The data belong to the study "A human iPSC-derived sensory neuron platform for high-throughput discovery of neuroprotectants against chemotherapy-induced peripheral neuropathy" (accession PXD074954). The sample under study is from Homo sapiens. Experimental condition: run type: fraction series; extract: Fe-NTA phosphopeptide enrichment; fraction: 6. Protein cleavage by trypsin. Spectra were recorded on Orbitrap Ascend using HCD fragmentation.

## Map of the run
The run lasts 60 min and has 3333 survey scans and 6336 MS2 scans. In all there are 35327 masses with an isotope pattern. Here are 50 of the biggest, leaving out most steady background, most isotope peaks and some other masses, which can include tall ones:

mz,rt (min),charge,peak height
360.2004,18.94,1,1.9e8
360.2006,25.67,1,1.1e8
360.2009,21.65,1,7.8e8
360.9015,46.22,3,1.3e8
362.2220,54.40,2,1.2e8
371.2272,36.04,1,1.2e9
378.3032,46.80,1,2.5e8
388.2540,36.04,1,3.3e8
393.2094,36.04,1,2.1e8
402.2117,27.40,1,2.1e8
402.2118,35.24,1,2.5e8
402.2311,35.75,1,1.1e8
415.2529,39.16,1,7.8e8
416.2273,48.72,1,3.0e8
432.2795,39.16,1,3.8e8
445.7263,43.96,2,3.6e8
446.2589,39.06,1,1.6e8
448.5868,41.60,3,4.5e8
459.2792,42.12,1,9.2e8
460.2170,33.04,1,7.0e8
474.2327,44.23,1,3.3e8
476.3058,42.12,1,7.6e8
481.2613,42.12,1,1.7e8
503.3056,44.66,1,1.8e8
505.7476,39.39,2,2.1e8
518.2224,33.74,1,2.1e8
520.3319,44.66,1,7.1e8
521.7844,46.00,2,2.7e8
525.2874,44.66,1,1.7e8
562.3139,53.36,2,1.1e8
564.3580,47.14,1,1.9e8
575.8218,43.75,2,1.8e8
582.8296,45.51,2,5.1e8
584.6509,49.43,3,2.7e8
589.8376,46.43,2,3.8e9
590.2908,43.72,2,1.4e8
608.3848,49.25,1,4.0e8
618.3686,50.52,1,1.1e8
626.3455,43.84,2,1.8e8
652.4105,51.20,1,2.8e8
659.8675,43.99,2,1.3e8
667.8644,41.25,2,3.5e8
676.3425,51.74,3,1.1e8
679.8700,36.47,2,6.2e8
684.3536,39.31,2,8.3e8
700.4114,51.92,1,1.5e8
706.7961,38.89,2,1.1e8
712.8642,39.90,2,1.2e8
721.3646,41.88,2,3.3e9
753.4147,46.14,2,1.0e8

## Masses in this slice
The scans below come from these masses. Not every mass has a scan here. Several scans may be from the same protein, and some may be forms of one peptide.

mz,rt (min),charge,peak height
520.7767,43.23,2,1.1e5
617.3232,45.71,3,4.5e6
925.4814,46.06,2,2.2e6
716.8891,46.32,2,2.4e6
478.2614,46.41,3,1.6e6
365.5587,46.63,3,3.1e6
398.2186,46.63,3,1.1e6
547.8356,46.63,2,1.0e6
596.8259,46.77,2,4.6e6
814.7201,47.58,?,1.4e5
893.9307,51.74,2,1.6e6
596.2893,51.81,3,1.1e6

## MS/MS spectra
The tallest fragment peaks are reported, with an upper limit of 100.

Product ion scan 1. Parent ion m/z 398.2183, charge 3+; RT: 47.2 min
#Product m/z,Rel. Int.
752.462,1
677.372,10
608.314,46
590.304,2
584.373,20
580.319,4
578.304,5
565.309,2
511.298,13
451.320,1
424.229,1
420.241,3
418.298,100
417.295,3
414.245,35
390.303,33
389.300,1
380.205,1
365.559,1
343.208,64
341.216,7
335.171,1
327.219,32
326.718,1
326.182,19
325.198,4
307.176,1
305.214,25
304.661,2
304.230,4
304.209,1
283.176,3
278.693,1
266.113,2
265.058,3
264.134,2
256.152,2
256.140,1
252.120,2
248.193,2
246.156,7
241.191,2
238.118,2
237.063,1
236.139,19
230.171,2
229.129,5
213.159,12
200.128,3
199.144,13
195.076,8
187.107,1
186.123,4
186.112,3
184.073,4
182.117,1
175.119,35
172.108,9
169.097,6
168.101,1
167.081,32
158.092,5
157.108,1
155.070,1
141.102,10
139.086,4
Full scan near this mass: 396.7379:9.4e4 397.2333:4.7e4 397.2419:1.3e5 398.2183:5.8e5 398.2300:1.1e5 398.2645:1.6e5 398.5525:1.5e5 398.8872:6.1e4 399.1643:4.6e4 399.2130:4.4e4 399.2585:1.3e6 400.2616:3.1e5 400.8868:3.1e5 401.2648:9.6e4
Best hit: (tmtpro)-LPS(ph)PAPAR
Confidence: firm
Identified fragments: 418.298 is b(1), 343.208 is y(3), 175.119 is y(1), 414.245 is y(4), 390.303 is a(1), 305.214 is cleaved tag, 584.373 is b(3)-H3PO4, 326.182 is y(3)-NH3, 511.298 is y(5), 141.102 is internal PA-CO, 677.372 is y(7)-H3PO4, 172.108 is y(3)^2, 246.156 is y(2), 169.097 is internal PA, 229.129 is y(2)-NH3, 158.092 is y(1)-NH3, 325.198 is y(3)-H2O, 580.319 is y(6)-H3PO4, 265.058 is internal PS(ph), 256.152 is y(5)^2, 157.108 is y(1)-H2O, 365.559 is p-H3PO4^3, 237.063 is internal PS(ph)-CO, 752.462 is b(5)-H3PO4

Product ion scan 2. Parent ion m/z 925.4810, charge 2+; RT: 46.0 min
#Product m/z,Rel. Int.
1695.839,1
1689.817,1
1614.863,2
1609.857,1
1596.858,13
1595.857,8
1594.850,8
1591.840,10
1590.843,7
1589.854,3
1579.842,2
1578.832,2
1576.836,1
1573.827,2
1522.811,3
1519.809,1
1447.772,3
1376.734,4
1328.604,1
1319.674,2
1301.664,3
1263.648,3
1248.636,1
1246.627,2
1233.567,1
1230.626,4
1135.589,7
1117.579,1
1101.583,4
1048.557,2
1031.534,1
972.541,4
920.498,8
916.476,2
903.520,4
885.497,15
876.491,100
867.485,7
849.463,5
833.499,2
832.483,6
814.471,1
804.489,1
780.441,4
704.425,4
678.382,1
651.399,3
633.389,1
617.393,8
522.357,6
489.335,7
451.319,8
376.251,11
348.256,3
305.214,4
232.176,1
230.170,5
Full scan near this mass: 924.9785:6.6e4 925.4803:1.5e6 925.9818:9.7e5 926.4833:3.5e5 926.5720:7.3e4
Best hit: (tmtpro)-ALQSQAS(ph)EEAK(tmtpro)
Confidence: firm
Identified fragments: 876.491 is p-H3PO4^2, 376.251 is b(1), 617.393 is b(3), 920.498 is y(6)-H3PO4, 451.319 is y(1), 489.335 is b(2), 1135.589 is y(8)-H3PO4, 522.357 is y(2), 832.483 is b(5), 849.463 is y(5)-H3PO4, 1376.734 is y(10)-H3PO4, 704.425 is b(4), 903.520 is b(6), 1230.626 is b(9)-H3PO4, 1101.583 is b(8)-H3PO4, 305.214 is cleaved tag, 972.541 is b(7)-H3PO4, 780.441 is y(4), 651.399 is y(3), 1301.664 is b(10)-H3PO4, 348.256 is a(1), 1263.648 is y(9)-H3PO4, 916.476 is p-H2O^2, 1048.557 is y(7)-H3PO4, 814.471 is b(5)-H2O, 1328.604 is b(9), 1233.567 is y(8), 633.389 is y(3)-H2O, 804.489 is a(5)

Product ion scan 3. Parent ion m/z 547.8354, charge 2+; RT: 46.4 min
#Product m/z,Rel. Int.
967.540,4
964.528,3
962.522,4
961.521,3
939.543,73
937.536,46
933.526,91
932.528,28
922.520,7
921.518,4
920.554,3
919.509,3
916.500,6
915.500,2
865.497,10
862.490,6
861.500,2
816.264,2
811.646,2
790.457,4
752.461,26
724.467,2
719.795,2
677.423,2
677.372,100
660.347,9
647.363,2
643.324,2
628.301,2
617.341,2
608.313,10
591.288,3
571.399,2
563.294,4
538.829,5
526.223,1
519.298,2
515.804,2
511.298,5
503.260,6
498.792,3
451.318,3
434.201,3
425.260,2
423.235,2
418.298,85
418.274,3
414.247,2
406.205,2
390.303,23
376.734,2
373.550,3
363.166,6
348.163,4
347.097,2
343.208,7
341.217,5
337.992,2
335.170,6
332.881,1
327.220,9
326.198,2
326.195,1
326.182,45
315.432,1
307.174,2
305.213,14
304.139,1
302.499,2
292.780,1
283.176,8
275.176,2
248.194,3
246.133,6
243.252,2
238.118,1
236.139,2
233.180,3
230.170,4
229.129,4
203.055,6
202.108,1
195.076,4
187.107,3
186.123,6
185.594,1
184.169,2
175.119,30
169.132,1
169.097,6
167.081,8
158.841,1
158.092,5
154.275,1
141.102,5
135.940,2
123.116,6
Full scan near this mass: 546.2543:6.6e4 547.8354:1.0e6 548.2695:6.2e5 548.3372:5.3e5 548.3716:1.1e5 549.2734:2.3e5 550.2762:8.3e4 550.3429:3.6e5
Against scan 1, this peptide measures about 97.98 Da lighter. The peaks in common include scan 1's b(1), y(1), y(3), y(4) and y(5).
Best hit: (tmtpro)-LPS(-h2o)PAPAR
Confidence: good
Identified fragments: 677.372 is y(7), 418.298 is b(1), 326.182 is y(3)-NH3, 175.119 is y(1), 752.461 is b(5), 390.303 is a(1), 305.213 is cleaved tag, 660.347 is y(7)-NH3, 167.081 is internal PS(-h2o), 343.208 is y(3), 335.170 is internal PS(-h2o)PA, 503.260 is internal PS(-h2o)PAPA, 169.097 is internal PA, 141.102 is internal PA-CO, 158.092 is y(1)-NH3, 511.298 is y(5), 538.829 is p-H2O^2, 229.129 is y(2)-NH3, 563.294 is y(6)-NH3, 920.554 is b(7), 724.467 is a(5), 414.247 is y(4), 238.118 is internal S(-h2o)PA

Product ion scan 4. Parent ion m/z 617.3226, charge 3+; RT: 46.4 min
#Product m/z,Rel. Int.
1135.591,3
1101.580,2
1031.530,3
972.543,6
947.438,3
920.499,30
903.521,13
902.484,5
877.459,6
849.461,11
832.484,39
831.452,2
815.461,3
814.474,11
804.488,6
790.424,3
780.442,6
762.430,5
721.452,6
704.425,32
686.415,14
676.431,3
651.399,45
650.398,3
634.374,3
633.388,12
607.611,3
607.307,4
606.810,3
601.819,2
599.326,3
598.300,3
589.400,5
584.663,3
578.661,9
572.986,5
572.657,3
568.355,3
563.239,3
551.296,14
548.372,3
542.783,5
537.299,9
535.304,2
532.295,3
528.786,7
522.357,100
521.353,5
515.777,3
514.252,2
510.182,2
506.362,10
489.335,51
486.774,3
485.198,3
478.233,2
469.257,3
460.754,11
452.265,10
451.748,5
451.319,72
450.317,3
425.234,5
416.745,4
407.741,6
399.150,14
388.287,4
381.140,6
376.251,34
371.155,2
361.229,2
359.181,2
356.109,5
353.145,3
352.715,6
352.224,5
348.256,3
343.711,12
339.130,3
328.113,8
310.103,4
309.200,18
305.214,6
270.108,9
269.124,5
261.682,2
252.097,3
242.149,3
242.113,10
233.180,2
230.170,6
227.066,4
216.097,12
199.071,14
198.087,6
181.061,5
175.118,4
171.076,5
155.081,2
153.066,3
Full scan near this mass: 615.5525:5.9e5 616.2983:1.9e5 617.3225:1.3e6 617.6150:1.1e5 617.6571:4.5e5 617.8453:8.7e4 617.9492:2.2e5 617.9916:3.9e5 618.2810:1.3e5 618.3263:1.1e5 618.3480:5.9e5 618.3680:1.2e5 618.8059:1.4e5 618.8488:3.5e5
Same neutral mass as scan 2, in a different charge state and at about the same time. The peaks in common include scan 2's b(2), b(4), b(5), b(6), y(1), y(2), y(3) and y(4).
Best hit: (tmtpro)-ALQSQAS(ph)EEAK(tmtpro)
Confidence: firm
Identified fragments: 522.357 is y(2), 451.319 is y(1), 489.335 is b(2), 651.399 is y(3), 832.484 is b(5), 376.251 is b(1), 704.425 is b(4), 920.499 is y(6)-H3PO4, 686.415 is b(4)-H2O, 903.521 is b(6), 633.388 is y(3)-H2O, 216.097 is internal QS, 849.461 is y(5)-H3PO4, 460.754 is y(6)-H3PO4^2, 814.474 is b(5)-H2O, 804.488 is a(5), 305.214 is cleaved tag, 198.087 is internal QS-H2O, 780.442 is y(4), 972.543 is b(7)-H3PO4, 425.234 is y(5)-H3PO4^2, 762.430 is y(4)-H2O, 589.400 is a(3), 815.461 is b(5)-NH3, 348.256 is a(1), 242.149 is internal LQ, 584.663 is p-H3PO4^3, 676.431 is a(4), 947.438 is y(5), 634.374 is y(3)-NH3, 1135.591 is y(8)-H3PO4, 1101.580 is b(8)-H3PO4, 261.682 is y(2)^2

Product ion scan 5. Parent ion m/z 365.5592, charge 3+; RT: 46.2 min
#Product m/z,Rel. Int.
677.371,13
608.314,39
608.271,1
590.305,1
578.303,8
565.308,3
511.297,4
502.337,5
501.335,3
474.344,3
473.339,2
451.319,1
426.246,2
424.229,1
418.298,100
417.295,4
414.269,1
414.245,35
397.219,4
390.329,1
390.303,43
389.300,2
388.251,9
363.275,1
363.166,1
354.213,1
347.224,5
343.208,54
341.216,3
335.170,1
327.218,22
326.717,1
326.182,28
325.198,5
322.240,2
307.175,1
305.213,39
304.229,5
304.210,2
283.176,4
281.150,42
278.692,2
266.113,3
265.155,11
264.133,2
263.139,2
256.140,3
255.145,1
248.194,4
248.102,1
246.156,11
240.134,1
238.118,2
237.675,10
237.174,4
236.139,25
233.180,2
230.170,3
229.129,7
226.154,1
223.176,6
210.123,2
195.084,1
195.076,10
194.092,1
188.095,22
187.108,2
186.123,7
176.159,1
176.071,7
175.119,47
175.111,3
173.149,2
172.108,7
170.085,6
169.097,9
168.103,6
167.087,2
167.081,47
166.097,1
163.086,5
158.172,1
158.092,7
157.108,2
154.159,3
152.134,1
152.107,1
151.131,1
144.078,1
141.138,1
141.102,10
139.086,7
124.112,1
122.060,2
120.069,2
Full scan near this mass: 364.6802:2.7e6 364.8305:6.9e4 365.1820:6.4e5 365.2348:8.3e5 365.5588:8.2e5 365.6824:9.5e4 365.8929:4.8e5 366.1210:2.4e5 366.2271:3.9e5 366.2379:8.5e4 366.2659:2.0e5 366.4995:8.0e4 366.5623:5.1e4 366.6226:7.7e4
The same neutral mass as scan 3, in a different charge state and at about the same time. Shared peaks include scan 3's b(1), y(1), y(3), y(4), y(5) and y(7).
Best hit: (tmtpro)-LPS(-h2o)PAPAR
Confidence: good
Identified fragments: 418.298 is b(1), 343.208 is y(3), 167.081 is internal PS(-h2o), 175.119 is y(1), 390.303 is a(1), 305.213 is cleaved tag, 414.245 is y(4), 326.182 is y(3)-NH3, 677.371 is y(7), 246.156 is y(2), 141.102 is internal PA-CO, 169.097 is internal PA, 158.092 is y(1)-NH3, 139.086 is internal PS(-h2o)-CO, 229.129 is y(2)-NH3, 172.108 is y(3)^2, 325.198 is y(3)-H2O, 511.297 is y(5), 397.219 is y(4)-NH3, 238.118 is internal S(-h2o)PA, 157.108 is y(1)-H2O, 264.133 is internal PS(-h2o)P, 335.170 is internal PS(-h2o)PA, 240.134 is internal APA

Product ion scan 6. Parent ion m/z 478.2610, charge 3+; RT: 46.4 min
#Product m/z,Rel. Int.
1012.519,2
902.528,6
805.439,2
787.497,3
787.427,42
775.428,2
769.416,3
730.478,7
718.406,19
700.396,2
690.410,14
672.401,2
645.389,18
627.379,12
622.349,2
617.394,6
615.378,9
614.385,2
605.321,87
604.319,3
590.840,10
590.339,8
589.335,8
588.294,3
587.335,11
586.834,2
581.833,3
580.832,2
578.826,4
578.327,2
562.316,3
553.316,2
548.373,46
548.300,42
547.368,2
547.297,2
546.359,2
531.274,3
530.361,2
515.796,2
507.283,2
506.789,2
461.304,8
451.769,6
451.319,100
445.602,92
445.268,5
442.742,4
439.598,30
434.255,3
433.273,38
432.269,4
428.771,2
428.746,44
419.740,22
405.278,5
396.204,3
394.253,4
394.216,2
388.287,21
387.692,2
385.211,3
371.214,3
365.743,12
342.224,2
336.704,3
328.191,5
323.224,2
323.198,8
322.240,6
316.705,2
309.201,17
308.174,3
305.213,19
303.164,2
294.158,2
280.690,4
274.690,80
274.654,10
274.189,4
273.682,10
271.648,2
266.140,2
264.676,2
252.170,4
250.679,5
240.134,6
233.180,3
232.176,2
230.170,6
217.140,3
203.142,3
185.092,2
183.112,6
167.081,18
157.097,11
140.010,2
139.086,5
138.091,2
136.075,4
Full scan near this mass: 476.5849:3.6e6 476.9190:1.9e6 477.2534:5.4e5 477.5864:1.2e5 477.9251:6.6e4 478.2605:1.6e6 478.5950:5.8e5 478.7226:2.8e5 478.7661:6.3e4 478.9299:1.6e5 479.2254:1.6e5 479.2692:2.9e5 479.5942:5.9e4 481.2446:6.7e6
Best hit: (tmtpro)-QDGLS(ph)PK(tmtpro)
Confidence: firm
Identified fragments: 451.319 is y(1), 445.602 is p-H3PO4^3, 605.321 is b(3), 274.690 is y(2)^2, 548.373 is y(2), 548.300 is b(2), 787.427 is b(5)-H3PO4, 433.273 is b(1), 305.213 is cleaved tag, 718.406 is b(4), 309.201 is y(3)-H3PO4^2, 690.410 is a(4), 365.743 is y(4)-H3PO4^2, 730.478 is y(4)-H3PO4, 902.528 is y(6)-H3PO4, 617.394 is y(3)-H3PO4, 451.769 is y(6)-H3PO4^2, 405.278 is a(1), 394.253 is y(5)-H3PO4^2, 787.497 is y(5)-H3PO4, 531.274 is b(2)-NH3, 588.294 is b(3)-NH3, 530.361 is y(2)-H2O, 700.396 is b(4)-H2O

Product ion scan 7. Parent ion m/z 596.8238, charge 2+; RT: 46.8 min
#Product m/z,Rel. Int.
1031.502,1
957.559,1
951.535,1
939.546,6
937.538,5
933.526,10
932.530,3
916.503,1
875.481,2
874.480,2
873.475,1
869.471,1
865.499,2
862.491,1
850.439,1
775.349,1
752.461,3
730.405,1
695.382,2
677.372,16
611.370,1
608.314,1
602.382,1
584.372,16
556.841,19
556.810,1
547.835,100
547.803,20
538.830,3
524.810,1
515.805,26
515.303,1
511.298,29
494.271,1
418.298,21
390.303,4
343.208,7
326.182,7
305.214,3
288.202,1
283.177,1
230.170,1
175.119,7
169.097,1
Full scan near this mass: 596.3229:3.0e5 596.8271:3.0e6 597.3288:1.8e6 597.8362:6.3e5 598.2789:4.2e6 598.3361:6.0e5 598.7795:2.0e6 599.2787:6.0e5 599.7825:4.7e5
The same neutral mass as scan 1, at another charge and at about the same time. Recurring here: scan 1's b(1), y(1), y(3) and y(5).
Best hit: (tmtpro)-LPS(ph)PAPAR
Confidence: firm
Identified fragments: 547.835 is p-H3PO4^2, 511.298 is y(5), 418.298 is b(1), 584.372 is b(3)-H3PO4, 677.372 is y(7)-H3PO4, 326.182 is y(3)-NH3, 343.208 is y(3), 175.119 is y(1), 390.303 is a(1), 752.461 is b(5)-H3PO4, 305.214 is cleaved tag, 775.349 is y(7), 850.439 is b(5), 169.097 is internal PA, 494.271 is y(5)-NH3

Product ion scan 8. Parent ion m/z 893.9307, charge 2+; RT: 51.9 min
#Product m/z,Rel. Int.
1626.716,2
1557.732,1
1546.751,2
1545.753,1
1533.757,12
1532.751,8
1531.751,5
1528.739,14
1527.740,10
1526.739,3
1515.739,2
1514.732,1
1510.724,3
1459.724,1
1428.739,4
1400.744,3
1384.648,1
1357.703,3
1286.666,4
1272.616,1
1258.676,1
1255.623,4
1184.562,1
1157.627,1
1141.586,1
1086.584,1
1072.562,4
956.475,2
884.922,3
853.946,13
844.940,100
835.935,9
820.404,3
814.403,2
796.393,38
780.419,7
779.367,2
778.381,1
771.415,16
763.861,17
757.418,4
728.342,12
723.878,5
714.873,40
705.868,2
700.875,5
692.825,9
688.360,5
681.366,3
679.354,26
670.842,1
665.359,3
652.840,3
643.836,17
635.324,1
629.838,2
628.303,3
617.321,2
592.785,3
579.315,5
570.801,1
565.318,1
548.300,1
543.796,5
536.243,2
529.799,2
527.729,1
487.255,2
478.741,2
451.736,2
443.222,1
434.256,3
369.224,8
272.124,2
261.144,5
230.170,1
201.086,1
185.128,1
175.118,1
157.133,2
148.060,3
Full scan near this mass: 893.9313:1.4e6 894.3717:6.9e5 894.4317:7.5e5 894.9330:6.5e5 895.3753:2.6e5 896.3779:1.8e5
Best hit: (tmtpro)-ENS(ph)REALAEAALE
Confidence: firm
Identified fragments: 844.940 is p-H3PO4^2, 714.873 is b(11)-H3PO4^2, 679.354 is b(10)-H3PO4^2, 643.836 is b(9)-H3PO4^2, 763.861 is b(11)^2, 771.415 is b(12)-H3PO4^2, 728.342 is b(10)^2, 692.825 is b(9)^2, 579.315 is b(8)-H3PO4^2, 261.144 is y(2), 543.796 is b(7)-H3PO4^2, 1286.666 is b(9)-H3PO4, 1072.562 is y(10), 1428.739 is b(11)-H3PO4, 820.404 is b(12)^2, 592.785 is b(7)^2, 148.060 is y(1), 884.922 is p-H2O^2, 434.256 is b(1), 1357.703 is b(10)-H3PO4, 628.303 is b(8)^2, 157.133 is internal AL-CO, 617.321 is b(3)-H3PO4, 272.124 is internal AEA, 487.255 is b(6)-H3PO4^2, 536.243 is b(6)^2, 185.128 is internal AL, 1086.584 is b(7)-H3PO4, 1157.627 is b(8)-H3PO4, 548.300 is b(2), 201.086 is internal EA, 1184.562 is b(7), 1141.586 is y(11)-H3PO4, 1384.648 is b(9), 527.729 is b(6)-NH3^2

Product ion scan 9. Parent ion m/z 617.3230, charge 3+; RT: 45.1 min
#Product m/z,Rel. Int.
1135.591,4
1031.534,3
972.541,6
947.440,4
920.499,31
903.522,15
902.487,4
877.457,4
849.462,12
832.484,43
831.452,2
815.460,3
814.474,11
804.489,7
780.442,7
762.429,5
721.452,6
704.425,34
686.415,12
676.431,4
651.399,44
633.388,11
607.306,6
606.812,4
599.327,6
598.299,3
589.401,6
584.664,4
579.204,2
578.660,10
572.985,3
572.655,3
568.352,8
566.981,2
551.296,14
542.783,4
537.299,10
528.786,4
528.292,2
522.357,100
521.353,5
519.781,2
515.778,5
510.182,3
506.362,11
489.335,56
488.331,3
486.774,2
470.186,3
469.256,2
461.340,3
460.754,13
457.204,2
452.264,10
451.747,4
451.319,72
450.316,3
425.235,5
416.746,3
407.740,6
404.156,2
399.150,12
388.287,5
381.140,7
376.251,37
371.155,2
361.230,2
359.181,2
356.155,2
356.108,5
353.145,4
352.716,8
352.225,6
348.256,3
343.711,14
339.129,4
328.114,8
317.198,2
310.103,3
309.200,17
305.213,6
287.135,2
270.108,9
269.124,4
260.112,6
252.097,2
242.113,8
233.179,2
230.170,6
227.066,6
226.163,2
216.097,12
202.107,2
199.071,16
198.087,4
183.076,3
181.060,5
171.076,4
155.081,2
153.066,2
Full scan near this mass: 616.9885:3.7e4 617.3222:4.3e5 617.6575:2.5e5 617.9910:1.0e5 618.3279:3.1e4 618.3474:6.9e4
The same neutral mass as scan 2, in a different charge state. Recurring here: scan 2's b(2), b(4), b(5), b(6), y(1), y(2), y(3) and y(4).
Best hit: (tmtpro)-ALQSQAS(ph)EEAK(tmtpro)
Confidence: firm
Identified fragments: 522.357 is y(2), 451.319 is y(1), 489.335 is b(2), 651.399 is y(3), 832.484 is b(5), 376.251 is b(1), 704.425 is b(4), 920.499 is y(6)-H3PO4, 903.522 is b(6), 460.754 is y(6)-H3PO4^2, 686.415 is b(4)-H2O, 216.097 is internal QS, 849.462 is y(5)-H3PO4, 814.474 is b(5)-H2O, 633.388 is y(3)-H2O, 804.489 is a(5), 780.442 is y(4), 305.213 is cleaved tag, 589.401 is a(3), 972.541 is b(7)-H3PO4, 425.235 is y(5)-H3PO4^2, 762.429 is y(4)-H2O, 584.664 is p-H3PO4^3, 198.087 is internal QS-H2O, 947.440 is y(5), 1135.591 is y(8)-H3PO4, 269.124 is internal SQA-H2O, 676.431 is a(4), 461.340 is a(2), 348.256 is a(1), 815.460 is b(5)-NH3, 317.198 is y(3)-H2O^2, 287.135 is internal SQA, 226.163 is y(1)^2

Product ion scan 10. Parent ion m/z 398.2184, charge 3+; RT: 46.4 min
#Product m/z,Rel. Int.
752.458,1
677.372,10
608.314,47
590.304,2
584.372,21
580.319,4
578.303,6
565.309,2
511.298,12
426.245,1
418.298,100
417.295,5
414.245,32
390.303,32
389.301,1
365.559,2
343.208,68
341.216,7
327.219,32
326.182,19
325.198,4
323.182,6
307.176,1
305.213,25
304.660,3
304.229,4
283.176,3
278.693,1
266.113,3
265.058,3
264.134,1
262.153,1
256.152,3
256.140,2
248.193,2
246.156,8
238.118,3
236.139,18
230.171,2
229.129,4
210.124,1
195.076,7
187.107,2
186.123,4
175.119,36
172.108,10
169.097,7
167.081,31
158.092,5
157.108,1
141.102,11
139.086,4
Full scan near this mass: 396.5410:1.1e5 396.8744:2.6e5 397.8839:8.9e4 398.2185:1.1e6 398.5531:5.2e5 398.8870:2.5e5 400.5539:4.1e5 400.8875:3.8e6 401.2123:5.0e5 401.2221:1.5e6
Same precursor as scan 1. Recurring here: scan 1's b(1), y(1), y(2), y(3), y(3)^2, y(4), y(5) and y(5)^2.
Best hit: (tmtpro)-LPS(ph)PAPAR
Confidence: firm
Identified fragments: 418.298 is b(1), 343.208 is y(3), 175.119 is y(1), 390.303 is a(1), 414.245 is y(4), 305.213 is cleaved tag, 584.372 is b(3)-H3PO4, 326.182 is y(3)-NH3, 511.298 is y(5), 141.102 is internal PA-CO, 677.372 is y(7)-H3PO4, 172.108 is y(3)^2, 246.156 is y(2), 169.097 is internal PA, 158.092 is y(1)-NH3, 325.198 is y(3)-H2O, 580.319 is y(6)-H3PO4, 229.129 is y(2)-NH3, 265.058 is internal PS(ph), 256.152 is y(5)^2, 365.559 is p-H3PO4^3, 752.458 is b(5)-H3PO4, 157.108 is y(1)-H2O

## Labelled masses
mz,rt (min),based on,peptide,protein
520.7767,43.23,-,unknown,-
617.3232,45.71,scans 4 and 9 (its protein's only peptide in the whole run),(tmtpro)-ALQSQAS(ph)EEAK(tmtpro),SLC16A2 (rests on one peptide)
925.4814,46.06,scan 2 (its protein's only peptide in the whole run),(tmtpro)-ALQSQAS(ph)EEAK(tmtpro),SLC16A2 (rests on one peptide)
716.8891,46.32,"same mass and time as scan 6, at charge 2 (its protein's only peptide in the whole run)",(tmtpro)-QDGLS(ph)PK(tmtpro),SH3PXD2B (rests on one peptide)
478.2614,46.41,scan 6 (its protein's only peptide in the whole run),(tmtpro)-QDGLS(ph)PK(tmtpro),SH3PXD2B (rests on one peptide)
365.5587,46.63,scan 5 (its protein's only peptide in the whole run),(tmtpro)-LPS(-h2o)PAPAR,MICALL2 (rests on one peptide)
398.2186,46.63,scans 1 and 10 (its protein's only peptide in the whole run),(tmtpro)-LPS(ph)PAPAR,MICALL2 (rests on one peptide)
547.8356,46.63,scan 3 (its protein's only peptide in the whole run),(tmtpro)-LPS(-h2o)PAPAR,MICALL2 (rests on one peptide)
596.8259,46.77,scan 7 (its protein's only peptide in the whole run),(tmtpro)-LPS(ph)PAPAR,MICALL2 (rests on one peptide)
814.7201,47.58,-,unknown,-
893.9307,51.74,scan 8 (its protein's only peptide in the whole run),(tmtpro)-ENS(ph)REALAEAALE,NHERF1 (rests on one peptide)
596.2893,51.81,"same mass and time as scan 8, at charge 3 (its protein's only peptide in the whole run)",(tmtpro)-ENS(ph)REALAEAALE,NHERF1 (rests on one peptide)